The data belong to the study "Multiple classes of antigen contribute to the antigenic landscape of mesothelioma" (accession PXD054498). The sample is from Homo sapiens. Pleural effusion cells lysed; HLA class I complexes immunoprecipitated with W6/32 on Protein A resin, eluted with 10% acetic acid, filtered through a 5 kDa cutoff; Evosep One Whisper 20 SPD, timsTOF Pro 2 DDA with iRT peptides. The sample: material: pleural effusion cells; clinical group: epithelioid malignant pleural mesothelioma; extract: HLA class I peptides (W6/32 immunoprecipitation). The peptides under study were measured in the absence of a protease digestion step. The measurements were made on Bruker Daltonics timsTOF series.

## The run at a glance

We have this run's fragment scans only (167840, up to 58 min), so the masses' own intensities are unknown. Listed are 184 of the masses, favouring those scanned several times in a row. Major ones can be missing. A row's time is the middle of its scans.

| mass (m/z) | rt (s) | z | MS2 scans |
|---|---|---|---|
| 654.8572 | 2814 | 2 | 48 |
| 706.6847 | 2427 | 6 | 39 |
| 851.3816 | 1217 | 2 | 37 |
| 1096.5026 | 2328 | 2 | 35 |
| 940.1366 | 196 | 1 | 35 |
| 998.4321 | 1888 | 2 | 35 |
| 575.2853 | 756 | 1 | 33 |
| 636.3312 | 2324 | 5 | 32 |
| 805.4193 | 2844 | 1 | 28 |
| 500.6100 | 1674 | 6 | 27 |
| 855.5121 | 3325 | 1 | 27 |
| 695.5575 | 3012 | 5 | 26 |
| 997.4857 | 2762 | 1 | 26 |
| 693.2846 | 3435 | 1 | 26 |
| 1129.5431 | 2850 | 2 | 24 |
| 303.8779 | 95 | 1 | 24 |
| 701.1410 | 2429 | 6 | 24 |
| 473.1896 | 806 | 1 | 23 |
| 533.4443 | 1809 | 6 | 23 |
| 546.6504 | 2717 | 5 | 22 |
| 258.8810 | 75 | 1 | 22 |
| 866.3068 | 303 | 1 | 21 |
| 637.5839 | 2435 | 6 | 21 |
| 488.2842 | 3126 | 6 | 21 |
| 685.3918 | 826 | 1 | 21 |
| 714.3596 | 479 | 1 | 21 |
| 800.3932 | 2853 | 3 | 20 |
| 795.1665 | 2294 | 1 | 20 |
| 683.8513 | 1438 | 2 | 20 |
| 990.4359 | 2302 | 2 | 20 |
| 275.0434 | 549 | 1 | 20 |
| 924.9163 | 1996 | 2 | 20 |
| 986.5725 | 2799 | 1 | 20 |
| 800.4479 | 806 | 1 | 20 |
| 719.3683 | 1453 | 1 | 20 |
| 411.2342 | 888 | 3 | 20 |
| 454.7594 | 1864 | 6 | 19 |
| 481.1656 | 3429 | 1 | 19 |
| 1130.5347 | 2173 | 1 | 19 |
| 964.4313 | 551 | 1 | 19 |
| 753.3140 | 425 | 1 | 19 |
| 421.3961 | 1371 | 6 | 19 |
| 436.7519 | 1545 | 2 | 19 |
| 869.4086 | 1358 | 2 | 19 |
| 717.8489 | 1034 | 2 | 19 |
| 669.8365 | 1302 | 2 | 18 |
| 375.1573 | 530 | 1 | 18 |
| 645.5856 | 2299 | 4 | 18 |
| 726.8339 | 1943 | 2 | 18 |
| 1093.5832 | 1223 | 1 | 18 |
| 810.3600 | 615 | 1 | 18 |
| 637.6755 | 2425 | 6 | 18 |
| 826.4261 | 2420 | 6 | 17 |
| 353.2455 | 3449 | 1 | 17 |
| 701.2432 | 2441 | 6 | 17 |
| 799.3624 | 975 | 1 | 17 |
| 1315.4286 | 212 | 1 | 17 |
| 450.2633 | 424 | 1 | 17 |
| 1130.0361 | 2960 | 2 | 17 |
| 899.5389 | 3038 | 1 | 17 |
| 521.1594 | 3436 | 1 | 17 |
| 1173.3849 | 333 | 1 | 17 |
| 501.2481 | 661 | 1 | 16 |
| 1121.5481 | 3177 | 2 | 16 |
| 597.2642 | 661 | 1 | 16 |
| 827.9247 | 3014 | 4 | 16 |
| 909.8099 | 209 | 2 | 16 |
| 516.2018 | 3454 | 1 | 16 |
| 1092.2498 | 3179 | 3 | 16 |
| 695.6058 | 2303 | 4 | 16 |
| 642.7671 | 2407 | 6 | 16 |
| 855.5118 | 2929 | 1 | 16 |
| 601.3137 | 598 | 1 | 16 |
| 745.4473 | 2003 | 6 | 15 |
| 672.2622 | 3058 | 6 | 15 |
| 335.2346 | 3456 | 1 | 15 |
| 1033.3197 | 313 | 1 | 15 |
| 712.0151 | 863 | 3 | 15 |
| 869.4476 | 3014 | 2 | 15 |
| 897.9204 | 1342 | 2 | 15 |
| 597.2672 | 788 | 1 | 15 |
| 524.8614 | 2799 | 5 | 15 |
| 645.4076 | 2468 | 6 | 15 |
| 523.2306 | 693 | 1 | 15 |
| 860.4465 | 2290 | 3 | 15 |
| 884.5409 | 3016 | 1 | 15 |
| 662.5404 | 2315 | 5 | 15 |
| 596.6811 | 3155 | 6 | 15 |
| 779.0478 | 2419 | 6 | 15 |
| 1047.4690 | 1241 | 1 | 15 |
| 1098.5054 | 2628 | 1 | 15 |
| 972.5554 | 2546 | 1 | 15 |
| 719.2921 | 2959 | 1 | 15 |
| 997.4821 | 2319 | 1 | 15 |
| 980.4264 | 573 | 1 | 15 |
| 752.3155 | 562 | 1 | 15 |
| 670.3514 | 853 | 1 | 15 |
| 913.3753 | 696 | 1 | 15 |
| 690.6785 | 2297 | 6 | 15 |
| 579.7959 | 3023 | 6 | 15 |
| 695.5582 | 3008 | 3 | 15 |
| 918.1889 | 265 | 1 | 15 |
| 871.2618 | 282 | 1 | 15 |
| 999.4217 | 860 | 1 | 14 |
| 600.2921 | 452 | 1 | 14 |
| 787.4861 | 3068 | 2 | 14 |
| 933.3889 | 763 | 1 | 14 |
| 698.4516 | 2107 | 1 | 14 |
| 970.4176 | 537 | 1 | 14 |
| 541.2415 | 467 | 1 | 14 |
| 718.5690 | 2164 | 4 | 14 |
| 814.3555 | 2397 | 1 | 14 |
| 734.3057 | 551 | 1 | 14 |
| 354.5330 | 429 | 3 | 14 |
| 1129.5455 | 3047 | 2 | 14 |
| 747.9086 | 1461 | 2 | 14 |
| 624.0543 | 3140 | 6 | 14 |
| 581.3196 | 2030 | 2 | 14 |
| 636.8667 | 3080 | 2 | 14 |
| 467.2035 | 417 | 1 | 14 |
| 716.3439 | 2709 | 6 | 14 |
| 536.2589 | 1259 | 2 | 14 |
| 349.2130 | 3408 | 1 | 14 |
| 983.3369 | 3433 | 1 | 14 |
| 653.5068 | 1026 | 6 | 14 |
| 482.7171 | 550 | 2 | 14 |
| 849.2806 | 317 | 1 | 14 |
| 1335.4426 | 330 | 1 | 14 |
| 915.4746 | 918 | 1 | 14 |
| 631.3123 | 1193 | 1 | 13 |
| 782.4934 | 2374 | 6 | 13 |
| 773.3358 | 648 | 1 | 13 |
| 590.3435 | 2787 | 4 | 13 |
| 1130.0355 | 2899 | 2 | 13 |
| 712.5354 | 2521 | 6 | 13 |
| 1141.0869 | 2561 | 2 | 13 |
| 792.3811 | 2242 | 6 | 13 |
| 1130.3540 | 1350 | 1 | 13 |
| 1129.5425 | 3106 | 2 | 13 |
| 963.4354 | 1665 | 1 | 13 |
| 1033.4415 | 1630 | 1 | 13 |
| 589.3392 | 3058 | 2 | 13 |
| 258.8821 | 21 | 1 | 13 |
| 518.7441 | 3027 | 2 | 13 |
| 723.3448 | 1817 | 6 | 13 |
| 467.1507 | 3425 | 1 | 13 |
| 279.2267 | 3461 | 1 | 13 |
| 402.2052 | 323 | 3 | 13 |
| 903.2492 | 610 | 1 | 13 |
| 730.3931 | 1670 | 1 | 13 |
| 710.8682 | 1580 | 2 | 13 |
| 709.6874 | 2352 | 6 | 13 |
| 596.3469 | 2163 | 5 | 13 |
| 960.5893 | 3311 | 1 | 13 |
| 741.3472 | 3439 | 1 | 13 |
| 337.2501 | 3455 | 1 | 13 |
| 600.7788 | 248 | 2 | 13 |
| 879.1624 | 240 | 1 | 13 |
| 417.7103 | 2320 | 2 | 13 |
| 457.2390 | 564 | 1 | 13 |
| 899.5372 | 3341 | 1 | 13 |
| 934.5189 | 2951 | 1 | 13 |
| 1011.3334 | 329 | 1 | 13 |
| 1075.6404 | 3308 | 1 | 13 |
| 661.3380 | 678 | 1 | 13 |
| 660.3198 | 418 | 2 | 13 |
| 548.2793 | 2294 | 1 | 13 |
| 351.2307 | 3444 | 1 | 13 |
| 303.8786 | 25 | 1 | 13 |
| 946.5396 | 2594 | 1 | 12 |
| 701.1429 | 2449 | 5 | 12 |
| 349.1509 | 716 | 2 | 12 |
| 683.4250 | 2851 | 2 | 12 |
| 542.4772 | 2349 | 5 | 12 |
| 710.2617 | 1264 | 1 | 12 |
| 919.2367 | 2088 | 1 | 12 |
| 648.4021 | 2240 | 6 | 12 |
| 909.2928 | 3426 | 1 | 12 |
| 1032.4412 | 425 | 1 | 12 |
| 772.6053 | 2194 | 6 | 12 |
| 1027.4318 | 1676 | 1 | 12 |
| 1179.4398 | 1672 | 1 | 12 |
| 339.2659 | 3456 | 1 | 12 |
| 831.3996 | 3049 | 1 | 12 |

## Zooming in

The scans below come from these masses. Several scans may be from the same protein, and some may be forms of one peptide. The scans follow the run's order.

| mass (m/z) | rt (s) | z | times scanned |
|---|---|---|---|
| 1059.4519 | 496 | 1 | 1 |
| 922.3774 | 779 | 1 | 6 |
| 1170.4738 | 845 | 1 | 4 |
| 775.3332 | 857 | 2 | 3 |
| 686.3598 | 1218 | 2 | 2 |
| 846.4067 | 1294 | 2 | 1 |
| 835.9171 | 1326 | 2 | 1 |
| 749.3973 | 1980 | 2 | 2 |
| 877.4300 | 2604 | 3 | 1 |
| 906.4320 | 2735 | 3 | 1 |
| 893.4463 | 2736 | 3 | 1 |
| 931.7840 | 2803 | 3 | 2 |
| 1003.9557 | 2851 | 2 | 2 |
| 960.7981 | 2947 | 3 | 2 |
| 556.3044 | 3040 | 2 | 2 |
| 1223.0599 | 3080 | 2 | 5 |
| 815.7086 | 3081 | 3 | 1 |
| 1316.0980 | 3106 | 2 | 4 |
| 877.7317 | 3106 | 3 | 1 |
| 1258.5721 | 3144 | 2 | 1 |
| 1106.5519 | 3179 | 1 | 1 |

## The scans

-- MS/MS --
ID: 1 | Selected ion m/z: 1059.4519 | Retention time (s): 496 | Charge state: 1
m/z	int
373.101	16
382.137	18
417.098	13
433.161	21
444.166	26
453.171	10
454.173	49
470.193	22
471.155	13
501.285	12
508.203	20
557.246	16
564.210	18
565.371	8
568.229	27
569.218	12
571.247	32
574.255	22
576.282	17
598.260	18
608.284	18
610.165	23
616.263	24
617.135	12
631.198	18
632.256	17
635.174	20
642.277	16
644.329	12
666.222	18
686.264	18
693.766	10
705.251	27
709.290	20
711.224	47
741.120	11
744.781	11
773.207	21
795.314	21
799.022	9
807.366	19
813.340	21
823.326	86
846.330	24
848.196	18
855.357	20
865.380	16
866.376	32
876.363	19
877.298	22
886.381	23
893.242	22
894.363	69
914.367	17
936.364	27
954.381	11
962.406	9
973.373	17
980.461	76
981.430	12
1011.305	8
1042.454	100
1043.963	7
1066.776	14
Annotation:
b3	382.14
int(DEAQ)	444.17
b4	453.17
b5-17	564.21
b6	709.29
y7	807.37
b7	823.33
a8	866.38
b8-18	876.36
b8	894.36
prec-17	1042.45
Suggested sequence: HDEAQQNAF (99%)
Source protein: Immunoglobulin G-binding protein A (spa, P38507, Staphylococcus aureus), a common contaminant

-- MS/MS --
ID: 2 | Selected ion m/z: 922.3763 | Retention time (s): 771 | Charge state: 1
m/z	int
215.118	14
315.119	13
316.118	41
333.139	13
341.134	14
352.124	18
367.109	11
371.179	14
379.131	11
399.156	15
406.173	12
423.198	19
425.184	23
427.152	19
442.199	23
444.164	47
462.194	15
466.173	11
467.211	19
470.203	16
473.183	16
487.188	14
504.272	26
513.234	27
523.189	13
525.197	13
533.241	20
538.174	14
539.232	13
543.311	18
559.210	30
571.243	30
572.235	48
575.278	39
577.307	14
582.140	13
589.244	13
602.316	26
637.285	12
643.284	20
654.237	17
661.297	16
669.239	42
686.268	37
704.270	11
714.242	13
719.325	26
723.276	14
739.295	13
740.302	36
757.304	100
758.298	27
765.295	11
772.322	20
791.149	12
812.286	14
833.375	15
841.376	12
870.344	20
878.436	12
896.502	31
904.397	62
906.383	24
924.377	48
Annotation:
b3	316.12
b4-17	427.15
int(AQQN)	442.20
b4	444.16
y4-17	462.19
b5	572.24
y6-17	661.30
b6-17	669.24
b6	686.27
b7-18	739.30
b7-17	740.30
b7	757.30
b7 13C	758.30
prec-18	904.40
Suggested sequence: DEAQQNAF (99%)
Source protein: Immunoglobulin G-binding protein A (spa, P38507, Staphylococcus aureus), a common contaminant

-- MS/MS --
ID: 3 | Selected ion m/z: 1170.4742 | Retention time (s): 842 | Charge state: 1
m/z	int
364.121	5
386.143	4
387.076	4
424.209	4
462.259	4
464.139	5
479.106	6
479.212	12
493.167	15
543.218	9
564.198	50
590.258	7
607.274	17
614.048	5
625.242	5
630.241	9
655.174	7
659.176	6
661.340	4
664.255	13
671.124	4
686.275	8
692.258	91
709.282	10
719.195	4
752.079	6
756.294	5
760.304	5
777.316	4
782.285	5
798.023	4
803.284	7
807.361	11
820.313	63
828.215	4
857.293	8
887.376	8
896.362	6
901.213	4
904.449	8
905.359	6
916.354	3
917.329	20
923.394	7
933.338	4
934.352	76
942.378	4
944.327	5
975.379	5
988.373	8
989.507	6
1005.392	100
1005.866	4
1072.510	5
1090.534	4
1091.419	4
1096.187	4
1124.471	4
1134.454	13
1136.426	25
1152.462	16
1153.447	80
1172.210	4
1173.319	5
Against scan 1, the neutral mass is about 111.02 Da heavier. The peaks in common include that scan's y7. Shifted by that mass: scan 1's b3 to 493.17 (b4 here), b4 to 564.20 (b5 here), b6 to 820.31 (b7 here), b7 to 934.35 (b8 here), b8 to 1005.39 (b9 here).
Annotation:
b3	364.12
y4	479.21
b4	493.17
b5	564.20
y5-17	590.26
y5	607.27
a6	664.26
b6	692.26
b7-17	803.28
y7	807.36
b7	820.31
y8-17	905.36
b8-18	916.35
b8-17	917.33
b8	934.35
b9-17	988.37
b9	1005.39
prec-18	1152.46
prec-17	1153.45
Suggested sequence: [Gln->pyro-Glu]-QHDEAQQNAF (99%)
Source protein: Immunoglobulin G-binding protein A (spa, P38507, Staphylococcus aureus), a common contaminant

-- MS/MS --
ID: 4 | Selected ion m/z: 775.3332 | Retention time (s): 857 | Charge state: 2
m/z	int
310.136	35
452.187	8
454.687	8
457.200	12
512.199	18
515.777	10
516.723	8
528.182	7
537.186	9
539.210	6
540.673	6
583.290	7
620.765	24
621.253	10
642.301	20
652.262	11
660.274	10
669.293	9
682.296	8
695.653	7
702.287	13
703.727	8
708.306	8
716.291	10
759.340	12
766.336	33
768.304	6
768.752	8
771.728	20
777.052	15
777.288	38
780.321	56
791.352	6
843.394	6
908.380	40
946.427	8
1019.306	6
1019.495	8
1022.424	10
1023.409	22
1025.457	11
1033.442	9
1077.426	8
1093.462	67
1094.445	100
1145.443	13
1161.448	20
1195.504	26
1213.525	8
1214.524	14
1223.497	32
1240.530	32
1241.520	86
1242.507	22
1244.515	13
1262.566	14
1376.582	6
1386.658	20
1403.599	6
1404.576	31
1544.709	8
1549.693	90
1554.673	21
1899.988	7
Annotation:
y2	310.14
b4	452.19
b8^2	454.69
y3	457.20
b11^2	620.77
b6	652.26
b12^2	702.29
prec-18^2	766.34
b7	780.32
b8	908.38
b9	1022.42
b10	1093.46
y10-18	1195.50
y10	1213.53
b11-17	1223.50
b11	1240.53
b12	1403.60
Suggested sequence: AQHDEAQQNAFYQ (99%)
Source protein: Immunoglobulin G-binding protein A (spa, P38507, Staphylococcus aureus), a common contaminant

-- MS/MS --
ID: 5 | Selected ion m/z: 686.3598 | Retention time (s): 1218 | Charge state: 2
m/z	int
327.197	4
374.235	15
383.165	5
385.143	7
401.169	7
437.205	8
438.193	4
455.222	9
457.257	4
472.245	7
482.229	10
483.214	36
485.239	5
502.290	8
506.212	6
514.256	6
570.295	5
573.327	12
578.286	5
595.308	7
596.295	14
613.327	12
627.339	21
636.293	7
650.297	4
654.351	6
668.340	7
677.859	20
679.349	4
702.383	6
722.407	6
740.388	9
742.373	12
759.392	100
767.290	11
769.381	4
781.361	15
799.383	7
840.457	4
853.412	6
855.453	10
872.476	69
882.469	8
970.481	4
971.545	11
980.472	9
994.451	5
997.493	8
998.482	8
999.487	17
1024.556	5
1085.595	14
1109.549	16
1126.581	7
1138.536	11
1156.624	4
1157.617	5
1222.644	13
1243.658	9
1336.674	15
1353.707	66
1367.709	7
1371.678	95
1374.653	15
Annotation:
int(NVL)	327.20
y3	374.24
b4-18	383.17
b4	401.17
b5-18	482.23
b5-17	483.21
y4	502.29
y11-17^2	570.30
y5	573.33
b6-18	595.31
b6-17	596.30
b6	613.33
prec-17^2	677.86
y6	702.38
y7-17	742.37
y7	759.39
b8-18	781.36
b8	799.38
b9-17	853.41
y8-17	855.45
y8	872.48
a10	970.48
y9	971.55
b10-18	980.47
b10	998.48
y10	1085.60
b11-17	1109.55
b11	1126.58
y11	1156.62
y11 13C	1157.62
b12-17	1222.64
y12	1243.66
Suggested sequence: QSANVLGEAQKLN (99%)
Source protein: Immunoglobulin G-binding protein A (spa, P38507, Staphylococcus aureus), a common contaminant

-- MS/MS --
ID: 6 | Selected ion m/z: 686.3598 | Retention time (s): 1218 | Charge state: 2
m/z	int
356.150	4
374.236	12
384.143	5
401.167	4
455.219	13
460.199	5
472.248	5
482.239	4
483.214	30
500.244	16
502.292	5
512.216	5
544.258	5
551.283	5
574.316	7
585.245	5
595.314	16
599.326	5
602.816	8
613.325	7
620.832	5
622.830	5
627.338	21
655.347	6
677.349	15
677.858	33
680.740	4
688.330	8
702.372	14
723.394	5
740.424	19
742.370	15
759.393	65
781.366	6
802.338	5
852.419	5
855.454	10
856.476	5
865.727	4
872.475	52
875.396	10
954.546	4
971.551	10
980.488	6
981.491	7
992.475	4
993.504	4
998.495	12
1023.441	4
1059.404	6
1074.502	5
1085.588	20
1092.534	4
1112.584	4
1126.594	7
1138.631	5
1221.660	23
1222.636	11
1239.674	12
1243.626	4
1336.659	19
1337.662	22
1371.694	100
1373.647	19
Same precursor as scan 5 and at about the same time. Recurring here: scan 5's b11, y3, y4, y6, y7, y8, y9 and y10.
Annotation:
y3	374.24
b4-17	384.14
b4	401.17
a5	472.25
b5-18	482.24
b5-17	483.21
b5	500.24
y4	502.29
b6-18	595.31
b6	613.33
prec-18^2	677.35
prec-17^2	677.86
y6	702.37
y7-17	742.37
y7	759.39
b8-18	781.37
b9-18	852.42
y8-17	855.45
y8	872.48
y9	971.55
b10-18	980.49
b10-18 13C	981.49
b10	998.50
y10	1085.59
b11	1126.59
y11-18	1138.63
b12-18	1221.66
b12-17	1222.64
b12	1239.67
y12	1243.63
prec	1371.69
Suggested sequence: QSANVLGEAQKLN (99%)
Source protein: Immunoglobulin G-binding protein A (spa, P38507, Staphylococcus aureus), a common contaminant

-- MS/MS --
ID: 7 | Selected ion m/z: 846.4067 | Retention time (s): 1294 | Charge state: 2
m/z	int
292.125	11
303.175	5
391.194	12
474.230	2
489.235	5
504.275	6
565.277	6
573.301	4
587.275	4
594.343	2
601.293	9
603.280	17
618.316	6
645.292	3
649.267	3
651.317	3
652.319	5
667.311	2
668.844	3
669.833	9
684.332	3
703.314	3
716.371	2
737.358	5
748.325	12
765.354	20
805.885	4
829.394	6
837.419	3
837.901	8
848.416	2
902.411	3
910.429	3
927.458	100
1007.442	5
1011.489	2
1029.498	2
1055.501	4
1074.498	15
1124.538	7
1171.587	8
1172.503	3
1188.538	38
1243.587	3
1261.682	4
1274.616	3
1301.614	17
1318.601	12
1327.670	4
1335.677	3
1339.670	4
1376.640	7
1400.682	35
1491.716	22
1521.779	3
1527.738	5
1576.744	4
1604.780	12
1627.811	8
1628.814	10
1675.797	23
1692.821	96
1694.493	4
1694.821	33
Annotation:
b2	292.13
y2	303.18
b3	391.19
int(VLNM[Oxidation])	474.23
y4	489.24
b4	504.28
b5-17	601.29
y5	603.28
b5	618.32
y11^2	651.32
y6	716.37
a6	737.36
b6-17	748.33
b6	765.35
prec-18^2	837.42
prec-17^2	837.90
y8-17	910.43
y8	927.46
y9	1074.50
y10-64	1124.54
y10	1188.54
b11	1274.62
y11	1301.61
y12	1400.68
Suggested sequence: YQVLNM[Oxidation]PNLNADQR (99%)
Source protein: Immunoglobulin G-binding protein A (spa, P38507, Staphylococcus aureus), a common contaminant

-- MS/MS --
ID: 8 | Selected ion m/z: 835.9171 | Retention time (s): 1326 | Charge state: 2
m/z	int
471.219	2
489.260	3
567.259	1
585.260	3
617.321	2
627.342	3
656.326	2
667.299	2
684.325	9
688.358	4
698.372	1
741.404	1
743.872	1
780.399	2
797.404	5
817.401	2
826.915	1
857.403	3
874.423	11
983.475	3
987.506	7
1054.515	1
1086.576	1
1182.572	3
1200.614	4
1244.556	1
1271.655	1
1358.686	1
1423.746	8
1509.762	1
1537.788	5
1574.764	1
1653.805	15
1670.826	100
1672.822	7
Annotation:
b5	471.22
y4	489.26
b6	585.26
y5	617.32
a7	656.33
b7-17	667.30
b7	684.33
y6	688.36
y14^2	743.87
b8	797.40
y7	817.40
prec-18^2	826.92
y8-17	857.40
y8	874.42
b10	983.48
y9	987.51
b11	1054.52
y10	1086.58
b12	1182.57
y11	1200.61
y12	1271.66
y13	1358.69
b14	1423.75
b15	1537.79
prec	1670.83
Suggested sequence: PSQSANVLGEAQKLND (99%)
Source protein: Immunoglobulin G-binding protein A (spa, P38507, Staphylococcus aureus), a common contaminant

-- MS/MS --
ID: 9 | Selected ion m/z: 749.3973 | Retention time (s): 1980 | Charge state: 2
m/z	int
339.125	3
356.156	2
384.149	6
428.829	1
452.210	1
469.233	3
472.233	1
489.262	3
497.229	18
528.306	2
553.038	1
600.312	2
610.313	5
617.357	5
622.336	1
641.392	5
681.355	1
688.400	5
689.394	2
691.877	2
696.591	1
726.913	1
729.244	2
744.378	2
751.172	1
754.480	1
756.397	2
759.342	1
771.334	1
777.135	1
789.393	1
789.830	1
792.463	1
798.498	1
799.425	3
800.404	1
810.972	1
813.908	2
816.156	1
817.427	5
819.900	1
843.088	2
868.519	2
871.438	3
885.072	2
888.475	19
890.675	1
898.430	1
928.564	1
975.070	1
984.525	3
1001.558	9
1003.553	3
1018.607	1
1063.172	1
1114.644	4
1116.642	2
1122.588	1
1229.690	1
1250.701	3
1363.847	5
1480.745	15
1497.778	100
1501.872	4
Annotation:
a4	356.16
b4	384.15
a5	469.23
y4-17	472.23
y4	489.26
b5	497.23
b6	610.31
y5	617.36
b7	681.36
y6	688.40
y6 13C	689.39
y7-18	799.43
y7-17	800.40
y7	817.43
y8-17	871.44
y8	888.48
y9-17	984.53
y9	1001.56
y10	1114.64
b12	1250.70
prec	1497.78
Suggested sequence: [Gln->pyro-Glu]-QSANLLAEAKKLND (99%)
Source protein: Immunoglobulin G-binding protein A (spa, P38507, Staphylococcus aureus), a common contaminant

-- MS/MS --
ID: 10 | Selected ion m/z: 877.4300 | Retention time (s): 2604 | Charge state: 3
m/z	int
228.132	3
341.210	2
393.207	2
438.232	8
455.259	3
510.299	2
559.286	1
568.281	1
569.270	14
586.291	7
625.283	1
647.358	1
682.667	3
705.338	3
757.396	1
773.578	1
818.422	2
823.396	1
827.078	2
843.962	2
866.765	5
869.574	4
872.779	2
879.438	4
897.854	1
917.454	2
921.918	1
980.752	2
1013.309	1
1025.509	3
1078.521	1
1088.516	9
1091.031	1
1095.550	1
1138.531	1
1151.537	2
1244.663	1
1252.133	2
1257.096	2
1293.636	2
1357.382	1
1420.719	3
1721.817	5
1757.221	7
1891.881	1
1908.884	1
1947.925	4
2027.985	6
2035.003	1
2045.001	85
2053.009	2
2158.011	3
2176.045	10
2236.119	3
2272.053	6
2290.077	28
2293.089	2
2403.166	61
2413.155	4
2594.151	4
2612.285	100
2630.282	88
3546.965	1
Annotation:
b2	228.13
b3	341.21
b4-17	438.23
b4	455.26
y5-18	559.29
b5-18	568.28
b5-17	569.27
b5	586.29
int(PNLNAD)	625.28
y6	705.34
y7	818.42
y16^2	917.45
b10-17	1078.52
y19^2	1088.52
b10	1095.55
y12	1420.72
b17-17	1908.88
y17	1947.93
y18-17	2027.99
y18	2045.00
y19-18	2158.01
y19	2176.05
b20-18	2236.12
y20-18	2272.05
y20	2290.08
y21	2403.17
prec	2630.28
Suggested sequence: QVLNMPNLNADQRNGFIQSLKDD (90%)
Source protein: Immunoglobulin G-binding protein A (spa, P38507, Staphylococcus aureus), a common contaminant

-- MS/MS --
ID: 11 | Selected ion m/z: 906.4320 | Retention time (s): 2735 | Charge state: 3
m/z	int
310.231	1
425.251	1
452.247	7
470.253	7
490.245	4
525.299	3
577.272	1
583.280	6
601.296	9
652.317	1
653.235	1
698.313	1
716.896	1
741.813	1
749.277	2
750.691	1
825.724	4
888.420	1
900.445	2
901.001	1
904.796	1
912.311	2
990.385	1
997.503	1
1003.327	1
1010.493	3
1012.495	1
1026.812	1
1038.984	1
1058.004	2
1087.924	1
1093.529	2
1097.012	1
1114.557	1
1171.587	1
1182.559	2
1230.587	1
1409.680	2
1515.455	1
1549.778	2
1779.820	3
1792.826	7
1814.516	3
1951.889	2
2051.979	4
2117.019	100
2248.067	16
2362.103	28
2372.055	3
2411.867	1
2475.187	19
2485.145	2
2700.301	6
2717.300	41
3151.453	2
Annotation:
b4-18	452.25
b4	470.25
y4	490.25
y5	577.27
b5-18	583.28
b5	601.30
y21^3	825.72
y15-17^2	888.42
prec-18^3	900.45
y17^2	1010.49
b19^2	1114.56
y13	1549.78
y15	1792.83
y18	2117.02
y19	2248.07
y20	2362.10
y21	2475.19
prec	2717.30
Suggested sequence: EILNMPNLNEEQRNGFIQSLKDD (90%)
Source protein: Immunoglobulin G-binding protein A (spa, P38507, Staphylococcus aureus), a common contaminant

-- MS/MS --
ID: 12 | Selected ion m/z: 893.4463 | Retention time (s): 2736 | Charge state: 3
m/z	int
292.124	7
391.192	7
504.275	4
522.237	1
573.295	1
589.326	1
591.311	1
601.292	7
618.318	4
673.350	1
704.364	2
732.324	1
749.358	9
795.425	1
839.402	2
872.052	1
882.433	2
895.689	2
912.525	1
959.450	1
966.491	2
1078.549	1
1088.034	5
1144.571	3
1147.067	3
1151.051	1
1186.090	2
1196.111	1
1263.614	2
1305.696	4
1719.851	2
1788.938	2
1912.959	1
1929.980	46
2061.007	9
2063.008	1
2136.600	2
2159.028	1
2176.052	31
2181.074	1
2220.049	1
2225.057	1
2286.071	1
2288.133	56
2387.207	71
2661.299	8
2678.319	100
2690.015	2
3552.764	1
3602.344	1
Compared with scan 7, this peptide measures about 986.52 Da heavier. The peaks in common include that scan's b2, b3, b4 and b5. Moved by the same mass, divided by the ion's charge: scan 7's y9 to 2061.01 (y18 here), y11 to 2288.13 (y20 here), y11^2 to 1144.57 (y20^2 here), y12 to 2387.21 (y21 here).
Annotation:
b2	292.12
b3	391.19
b4	504.28
y5-17	573.30
y10^2	589.33
b5-17	601.29
b5	618.32
b6-17	732.32
b6	749.36
y19^2	1088.03
y20^2	1144.57
y11	1305.70
y17-17	1912.96
y17	1929.98
y18	2061.01
b20-18	2286.07
y20	2288.13
y21	2387.21
prec	2678.32
Suggested sequence: YQVLNMPNLNADQRNGFIQSLKD (90%)
Source protein: Immunoglobulin G-binding protein A (spa, P38507, Staphylococcus aureus), a common contaminant

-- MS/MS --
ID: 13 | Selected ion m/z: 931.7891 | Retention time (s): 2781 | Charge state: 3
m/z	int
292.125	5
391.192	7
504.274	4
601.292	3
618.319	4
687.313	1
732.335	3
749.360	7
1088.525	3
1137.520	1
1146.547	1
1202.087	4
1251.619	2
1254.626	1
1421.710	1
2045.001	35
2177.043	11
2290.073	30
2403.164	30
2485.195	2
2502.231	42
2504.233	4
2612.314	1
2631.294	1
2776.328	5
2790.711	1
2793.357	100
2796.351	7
Relative to scan 12, the neutral mass is about 115.03 Da heavier. Recurring here: that scan's b2, b3, b4, b5 and b6. Shifted by that mass, divided by the ion's charge: scan 12's y17 to 2045.00 (y18 here), y20 to 2403.16 (y21 here), y20^2 to 1202.09 (y21^2 here), y21 to 2502.23 (y22 here).
Annotation:
b2	292.13
b3	391.19
b4	504.27
b5-17	601.29
b5	618.32
y6-18	687.31
b6-17	732.34
b6	749.36
y19^2	1088.53
y21^2	1202.09
y22^2	1251.62
y18	2045.00
y20	2290.07
y21	2403.16
y22-17	2485.20
y22	2502.23
y23-18	2612.31
prec	2793.36
Suggested sequence: YQVLNMPNLNADQRNGFIQSLKDD (60%)
Source protein: Immunoglobulin G-binding protein A (spa, P38507, Staphylococcus aureus), a common contaminant, if the peptide is right

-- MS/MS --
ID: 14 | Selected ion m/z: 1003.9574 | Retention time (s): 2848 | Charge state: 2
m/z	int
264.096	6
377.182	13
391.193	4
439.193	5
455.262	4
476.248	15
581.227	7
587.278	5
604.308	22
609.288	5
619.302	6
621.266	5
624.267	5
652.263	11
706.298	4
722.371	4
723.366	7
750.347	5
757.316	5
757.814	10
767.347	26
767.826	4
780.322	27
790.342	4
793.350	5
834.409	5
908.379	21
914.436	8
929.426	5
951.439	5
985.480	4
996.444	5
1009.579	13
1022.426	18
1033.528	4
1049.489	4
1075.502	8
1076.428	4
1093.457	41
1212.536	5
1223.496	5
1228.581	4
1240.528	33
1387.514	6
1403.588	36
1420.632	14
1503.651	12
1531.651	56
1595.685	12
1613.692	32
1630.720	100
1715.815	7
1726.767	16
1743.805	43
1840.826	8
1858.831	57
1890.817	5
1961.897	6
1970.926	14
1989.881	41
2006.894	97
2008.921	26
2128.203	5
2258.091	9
Against scan 4, this peptide measures about 457.25 Da heavier. The peaks in common include that scan's b6, b7, b8, b9, b10, b11 and b12. Shifted by that mass: scan 4's y3 to 914.44 (y7 here).
Annotation:
y2	264.10
y3	377.18
int(YQV)	391.19
int(FYQ)	439.19
int(QVLN)	455.26
y4	476.25
b5	581.23
y5-17	587.28
y5	604.31
a6	624.27
b6	652.26
y6-17	750.35
b13-18^2	757.32
b13-17^2	757.81
b7	780.32
b8	908.38
y7	914.44
b16^2	929.43
y8	985.48
b9	1022.43
b10-17	1076.43
b10	1093.46
a11	1212.54
b11-17	1223.50
b11	1240.53
b12	1403.59
a13	1503.65
b13	1531.65
b14-17	1613.69
b14	1630.72
a15	1715.82
b15-17	1726.77
b15	1743.81
b16-17	1840.83
prec	2006.89
Suggested sequence: AQHDEAQQNAFYQVLNM (99%)
Source protein: Immunoglobulin G-binding protein A (spa, P38507, Staphylococcus aureus), a common contaminant

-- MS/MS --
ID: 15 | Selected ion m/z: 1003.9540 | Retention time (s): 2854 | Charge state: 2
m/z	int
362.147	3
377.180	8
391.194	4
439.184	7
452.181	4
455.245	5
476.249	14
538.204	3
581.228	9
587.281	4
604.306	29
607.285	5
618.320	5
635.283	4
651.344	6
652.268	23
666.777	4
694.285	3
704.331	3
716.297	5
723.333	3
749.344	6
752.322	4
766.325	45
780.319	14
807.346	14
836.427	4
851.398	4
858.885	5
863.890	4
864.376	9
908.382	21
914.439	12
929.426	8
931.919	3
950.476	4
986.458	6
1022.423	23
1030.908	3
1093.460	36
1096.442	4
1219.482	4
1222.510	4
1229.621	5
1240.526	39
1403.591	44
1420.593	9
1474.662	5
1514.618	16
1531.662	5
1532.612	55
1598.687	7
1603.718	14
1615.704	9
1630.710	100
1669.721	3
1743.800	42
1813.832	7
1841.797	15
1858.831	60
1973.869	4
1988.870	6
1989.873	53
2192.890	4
Same precursor as scan 14 and at about the same time. The peaks in common include that scan's b13, b14, b15, b16^2, y3, y4, y5 and y7.
Annotation:
y3	377.18
int(YQV)	391.19
b4	452.18
y4	476.25
b5	581.23
y5-17	587.28
y5	604.31
b6	652.27
a7	752.32
b13^2	766.33
b7	780.32
b14-17^2	807.35
b15-17^2	863.89
b8	908.38
y7	914.44
b16^2	929.43
b9	1022.42
b10	1093.46
b11-18	1222.51
b11	1240.53
b12	1403.59
b13-17	1514.62
b13	1531.66
b14	1630.71
b15	1743.80
Suggested sequence: AQHDEAQQNAFYQVLNM (99%)
Source protein: Immunoglobulin G-binding protein A (spa, P38507, Staphylococcus aureus), a common contaminant

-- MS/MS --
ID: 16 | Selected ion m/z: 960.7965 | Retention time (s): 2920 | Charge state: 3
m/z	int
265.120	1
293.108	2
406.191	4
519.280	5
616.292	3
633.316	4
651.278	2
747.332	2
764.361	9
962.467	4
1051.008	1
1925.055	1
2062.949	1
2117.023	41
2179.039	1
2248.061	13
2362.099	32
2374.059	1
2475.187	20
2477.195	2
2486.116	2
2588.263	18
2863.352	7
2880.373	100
Relative to scan 11, this peptide measures about 163.09 Da heavier. Shared peaks include scan 11's y18, y19, y20 and y21.
Annotation:
a2	265.12
b2	293.11
b3	406.19
b4	519.28
b5-17	616.29
b5	633.32
b6-17	747.33
b6	764.36
b17	2062.95
y18	2117.02
y19	2248.06
y20	2362.10
y21	2475.19
y22	2588.26
prec	2880.37
Suggested sequence: YEILNMPNLNEEQRNGFIQSLKDD (90%)
Source protein: Immunoglobulin G-binding protein A (spa, P38507, Staphylococcus aureus), a common contaminant

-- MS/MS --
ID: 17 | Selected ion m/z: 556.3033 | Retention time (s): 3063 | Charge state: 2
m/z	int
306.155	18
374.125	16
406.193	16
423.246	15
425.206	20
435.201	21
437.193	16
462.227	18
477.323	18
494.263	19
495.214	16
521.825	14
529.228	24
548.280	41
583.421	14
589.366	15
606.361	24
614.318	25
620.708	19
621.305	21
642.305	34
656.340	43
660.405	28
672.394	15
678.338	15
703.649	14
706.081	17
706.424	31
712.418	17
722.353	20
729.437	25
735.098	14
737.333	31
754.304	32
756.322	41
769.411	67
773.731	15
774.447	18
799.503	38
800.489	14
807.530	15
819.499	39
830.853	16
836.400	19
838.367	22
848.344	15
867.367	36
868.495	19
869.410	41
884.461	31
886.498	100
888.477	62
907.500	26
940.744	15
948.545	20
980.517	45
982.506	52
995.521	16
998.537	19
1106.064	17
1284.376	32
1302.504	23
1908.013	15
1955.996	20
Annotation:
b3	406.19
b5	656.34
y6	706.42
b6	769.41
y7	819.50
y8	948.55
b8	980.52
Suggested sequence: YEILHLPNL (95%)
Source protein: Immunoglobulin G-binding protein A (spa, P38507, Staphylococcus aureus), a common contaminant

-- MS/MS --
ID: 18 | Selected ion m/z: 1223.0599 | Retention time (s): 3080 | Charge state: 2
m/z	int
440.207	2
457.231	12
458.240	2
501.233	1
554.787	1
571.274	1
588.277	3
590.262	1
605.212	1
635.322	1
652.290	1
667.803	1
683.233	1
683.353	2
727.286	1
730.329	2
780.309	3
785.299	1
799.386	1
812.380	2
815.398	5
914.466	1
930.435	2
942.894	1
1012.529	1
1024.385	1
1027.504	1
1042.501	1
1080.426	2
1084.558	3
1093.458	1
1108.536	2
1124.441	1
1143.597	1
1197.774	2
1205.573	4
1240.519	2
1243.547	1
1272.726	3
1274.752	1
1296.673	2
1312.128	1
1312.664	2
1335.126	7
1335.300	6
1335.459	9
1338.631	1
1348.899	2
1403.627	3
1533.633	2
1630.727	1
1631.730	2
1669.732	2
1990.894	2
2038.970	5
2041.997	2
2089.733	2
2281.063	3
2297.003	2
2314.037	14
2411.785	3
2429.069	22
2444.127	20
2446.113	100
Relative to scan 14, this peptide measures about 438.20 Da heavier. Recurring here: that scan's b7, b10, b11 and b14. Moved by the same mass: that scan's y3 to 815.40 (y7 here), y4 to 914.47 (y8 here), y5 to 1042.50 (y9 here).
Annotation:
y4-17	440.21
y4	457.23
y4 13C	458.24
y5-17	571.27
y5	588.28
b6	652.29
b7	780.31
y7	815.40
y8	914.47
y9	1042.50
b10	1093.46
y10	1205.57
b11	1240.52
b12	1403.63
b14	1630.73
b14 13C	1631.73
Suggested sequence: AQHDEAQQNAFYQVLNMPNLN (90%)
Source protein: Immunoglobulin G-binding protein A (spa, P38507, Staphylococcus aureus), a common contaminant

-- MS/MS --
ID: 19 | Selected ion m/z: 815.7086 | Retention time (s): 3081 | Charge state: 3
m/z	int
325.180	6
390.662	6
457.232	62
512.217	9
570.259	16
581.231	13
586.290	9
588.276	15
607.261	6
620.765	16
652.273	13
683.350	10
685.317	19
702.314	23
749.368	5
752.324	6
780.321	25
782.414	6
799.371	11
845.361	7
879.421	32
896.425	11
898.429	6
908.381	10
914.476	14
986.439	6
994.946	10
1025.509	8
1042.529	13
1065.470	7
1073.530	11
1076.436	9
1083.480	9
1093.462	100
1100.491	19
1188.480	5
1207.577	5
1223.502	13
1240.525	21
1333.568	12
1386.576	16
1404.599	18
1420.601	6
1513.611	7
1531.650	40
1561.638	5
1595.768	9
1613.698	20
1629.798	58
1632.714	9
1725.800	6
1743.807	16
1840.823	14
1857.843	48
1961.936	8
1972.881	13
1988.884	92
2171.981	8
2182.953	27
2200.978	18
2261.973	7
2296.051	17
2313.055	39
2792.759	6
The same neutral mass as scan 18, at another charge and at about the same time. Shared peaks include that scan's b7, b10, b11, y4, y5 and y8.
Annotation:
int(PNL)	325.18
b7^2	390.66
y4	457.23
b5	581.23
y5	588.28
b11^2	620.77
b6	652.27
y6	702.31
a7	752.32
b7	780.32
b8	908.38
y8	914.48
b17-17^2	986.44
b17^2	994.95
y9-17	1025.51
y9	1042.53
a10	1065.47
b10-17	1076.44
b10	1093.46
b19^2	1100.49
b11-17	1223.50
b11	1240.53
b12-17	1386.58
b13	1531.65
b14-17	1613.70
b15-18	1725.80
b15	1743.81
b16-17	1840.82
b16	1857.84
b17	1988.88
b19-17	2182.95
b20-17	2296.05
b20	2313.06
Suggested sequence: AQHDEAQQNAFYQVLNMPNLN (99%)
Source protein: Immunoglobulin G-binding protein A (spa, P38507, Staphylococcus aureus), a common contaminant

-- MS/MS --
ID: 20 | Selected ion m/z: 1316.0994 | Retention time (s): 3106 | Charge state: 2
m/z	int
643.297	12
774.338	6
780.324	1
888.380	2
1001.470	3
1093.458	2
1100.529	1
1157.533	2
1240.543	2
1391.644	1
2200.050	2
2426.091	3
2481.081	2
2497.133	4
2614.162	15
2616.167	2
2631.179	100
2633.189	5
Against scan 18, this peptide measures about 186.08 Da heavier. Recurring here: scan 18's b7, b10 and b11. Shifted by that mass: scan 18's y4 to 643.30 (y6 here), y5 to 774.34 (y7 here), y7 to 1001.47 (y9 here), y8 to 1100.53 (y10 here), y10 to 1391.64 (y12 here).
Annotation:
y6	643.30
y7	774.34
b7	780.32
y8	888.38
y9	1001.47
b10	1093.46
y10	1100.53
b11	1240.54
y12	1391.64
b22-17	2481.08
prec	2631.18
Suggested sequence: AQHDEAQQNAFYQVLNMPNLNAD (90%)
Source protein: Immunoglobulin G-binding protein A (spa, P38507, Staphylococcus aureus), a common contaminant

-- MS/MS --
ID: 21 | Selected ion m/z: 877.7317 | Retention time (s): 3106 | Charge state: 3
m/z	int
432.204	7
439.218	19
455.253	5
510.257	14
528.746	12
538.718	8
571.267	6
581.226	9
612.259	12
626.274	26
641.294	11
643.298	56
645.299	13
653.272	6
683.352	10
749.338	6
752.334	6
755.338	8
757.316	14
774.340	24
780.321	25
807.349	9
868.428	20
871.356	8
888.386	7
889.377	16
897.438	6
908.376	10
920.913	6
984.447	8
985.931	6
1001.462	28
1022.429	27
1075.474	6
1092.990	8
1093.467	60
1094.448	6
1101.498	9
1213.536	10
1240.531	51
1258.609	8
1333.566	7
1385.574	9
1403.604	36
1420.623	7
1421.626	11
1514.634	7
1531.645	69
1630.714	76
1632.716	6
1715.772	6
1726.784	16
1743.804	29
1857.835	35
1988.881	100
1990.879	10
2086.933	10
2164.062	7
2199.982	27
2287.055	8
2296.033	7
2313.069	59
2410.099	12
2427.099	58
The same neutral mass as scan 20, in a different charge state and at about the same time. The peaks in common include that scan's b7, b10, b11, y6, y7, y8 and y9.
Annotation:
y4	432.20
int(QVLN)	455.25
int(PNLNA)	510.26
b10-17^2	538.72
b5	581.23
b11-17^2	612.26
y6-17	626.27
y6	643.30
a7	752.33
y7-17	757.32
y7	774.34
b7	780.32
b14-17^2	807.35
y8-17	871.36
y8	888.39
b8	908.38
b16-17^2	920.91
y9-17	984.45
b17-18^2	985.93
y9	1001.46
b9	1022.43
b10-18	1075.47
b10	1093.47
b11	1240.53
b12-18	1385.57
b12	1403.60
b13-17	1514.63
b13	1531.65
b14	1630.71
b15-17	1726.78
b15	1743.80
b16	1857.84
b17	1988.88
b19	2199.98
b20-17	2296.03
b20	2313.07
b21-17	2410.10
b21	2427.10
Suggested sequence: AQHDEAQQNAFYQVLNMPNLNAD (99%)
Source protein: Immunoglobulin G-binding protein A (spa, P38507, Staphylococcus aureus), a common contaminant

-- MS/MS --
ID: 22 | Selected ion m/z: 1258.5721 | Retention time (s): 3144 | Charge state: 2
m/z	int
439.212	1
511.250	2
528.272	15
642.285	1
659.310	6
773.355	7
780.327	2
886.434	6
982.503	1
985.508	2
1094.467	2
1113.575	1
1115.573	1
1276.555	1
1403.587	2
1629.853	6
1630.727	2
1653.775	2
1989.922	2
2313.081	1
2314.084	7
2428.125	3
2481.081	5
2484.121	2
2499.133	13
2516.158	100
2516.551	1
Relative to scan 18, the neutral mass is about 71.02 Da heavier. Shared peaks include scan 18's b7 and b14. Moved by the same mass: that scan's y5 to 659.31 (y6 here), y7 to 886.43 (y8 here), y8 to 985.51 (y9 here).
Annotation:
y5-17	511.25
y5	528.27
y6-17	642.29
y6	659.31
y7	773.36
b7	780.33
y8	886.43
y9	985.51
y10	1113.58
b12	1403.59
b14	1630.73
b20	2313.08
y21-17	2428.13
prec	2516.16
Suggested sequence: AQHDEAQQNAFYQVLNMPNLNA (90%)
Source protein: Immunoglobulin G-binding protein A (spa, P38507, Staphylococcus aureus), a common contaminant

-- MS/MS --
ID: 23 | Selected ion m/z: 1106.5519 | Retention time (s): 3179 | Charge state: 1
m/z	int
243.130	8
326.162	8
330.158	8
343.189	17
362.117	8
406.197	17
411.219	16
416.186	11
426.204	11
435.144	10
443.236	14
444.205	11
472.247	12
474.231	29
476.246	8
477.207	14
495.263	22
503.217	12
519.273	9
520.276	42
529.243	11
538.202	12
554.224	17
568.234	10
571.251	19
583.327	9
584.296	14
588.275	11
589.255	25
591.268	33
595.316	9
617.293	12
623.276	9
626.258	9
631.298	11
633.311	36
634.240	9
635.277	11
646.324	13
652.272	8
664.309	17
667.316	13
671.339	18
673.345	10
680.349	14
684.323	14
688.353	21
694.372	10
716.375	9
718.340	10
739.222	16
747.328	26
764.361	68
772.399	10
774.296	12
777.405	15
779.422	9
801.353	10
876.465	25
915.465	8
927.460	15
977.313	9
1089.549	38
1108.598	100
Compared with scan 16, this peptide measures about 1773.82 Da lighter. Recurring here: that scan's b3, b4, b5 and b6. Shifted by that mass: that scan's y19 to 474.23 (y4 here), y20 to 588.28 (y5 here).
Annotation:
y3	343.19
b3	406.20
int(ILNM)	472.25
y4	474.23
b4	519.27
y5-17	571.25
y5	588.28
b5	633.31
y6-17	684.32
b6-17	747.33
b6	764.36
prec-17	1089.55
Suggested sequence: YEILNMPNL (99%)
Source protein: Immunoglobulin G-binding protein A (spa, P38507, Staphylococcus aureus), a common contaminant

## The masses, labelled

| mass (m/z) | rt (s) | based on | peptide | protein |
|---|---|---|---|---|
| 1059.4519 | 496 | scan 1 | HDEAQQNAF | spa of Staphylococcus aureus, a contaminant |
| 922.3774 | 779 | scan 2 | DEAQQNAF | spa of Staphylococcus aureus, a contaminant |
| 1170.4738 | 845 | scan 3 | [Gln->pyro-Glu]-QHDEAQQNAF | spa of Staphylococcus aureus, a contaminant |
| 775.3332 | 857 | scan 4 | AQHDEAQQNAFYQ | spa of Staphylococcus aureus, a contaminant |
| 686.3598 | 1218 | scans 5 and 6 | QSANVLGEAQKLN | spa of Staphylococcus aureus, a contaminant |
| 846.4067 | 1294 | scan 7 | YQVLNM[Oxidation]PNLNADQR | spa of Staphylococcus aureus, a contaminant |
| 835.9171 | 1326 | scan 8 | PSQSANVLGEAQKLND | spa of Staphylococcus aureus, a contaminant |
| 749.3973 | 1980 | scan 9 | [Gln->pyro-Glu]-QSANLLAEAKKLND | spa of Staphylococcus aureus, a contaminant |
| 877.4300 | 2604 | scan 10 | QVLNMPNLNADQRNGFIQSLKDD | spa of Staphylococcus aureus, a contaminant |
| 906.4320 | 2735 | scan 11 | EILNMPNLNEEQRNGFIQSLKDD | spa of Staphylococcus aureus, a contaminant |
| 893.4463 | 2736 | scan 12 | YQVLNMPNLNADQRNGFIQSLKD | spa of Staphylococcus aureus, a contaminant |
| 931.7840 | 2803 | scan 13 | YQVLNMPNLNADQRNGFIQSLKDD (uncertain) | spa of Staphylococcus aureus, a contaminant, if the peptide is right |
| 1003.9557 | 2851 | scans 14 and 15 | AQHDEAQQNAFYQVLNM | spa of Staphylococcus aureus, a contaminant |
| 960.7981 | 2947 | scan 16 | YEILNMPNLNEEQRNGFIQSLKDD | spa of Staphylococcus aureus, a contaminant |
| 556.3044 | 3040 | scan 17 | YEILHLPNL | spa of Staphylococcus aureus, a contaminant |
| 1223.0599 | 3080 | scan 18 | AQHDEAQQNAFYQVLNMPNLN | spa of Staphylococcus aureus, a contaminant |
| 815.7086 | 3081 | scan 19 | AQHDEAQQNAFYQVLNMPNLN | spa of Staphylococcus aureus, a contaminant |
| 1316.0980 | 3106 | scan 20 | AQHDEAQQNAFYQVLNMPNLNAD | spa of Staphylococcus aureus, a contaminant |
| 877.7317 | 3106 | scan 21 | AQHDEAQQNAFYQVLNMPNLNAD | spa of Staphylococcus aureus, a contaminant |
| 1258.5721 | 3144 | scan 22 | AQHDEAQQNAFYQVLNMPNLNA | spa of Staphylococcus aureus, a contaminant |
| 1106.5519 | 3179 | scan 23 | YEILNMPNL | spa of Staphylococcus aureus, a contaminant |

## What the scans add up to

- Scans 1, 2, 3, 4, 5, 6, 7, 8, 9, 10, 11, 12, 14, 15, 16, 17, 18, 19, 20, 21, 22 and 23: 18 peptides of Immunoglobulin G-binding protein A (spa, P38507, Staphylococcus aureus), a common contaminant. These scans cover residues 37-87, 109-132, 225-233 and 251-264 of its 508 residues. Scan 13 may belong here too.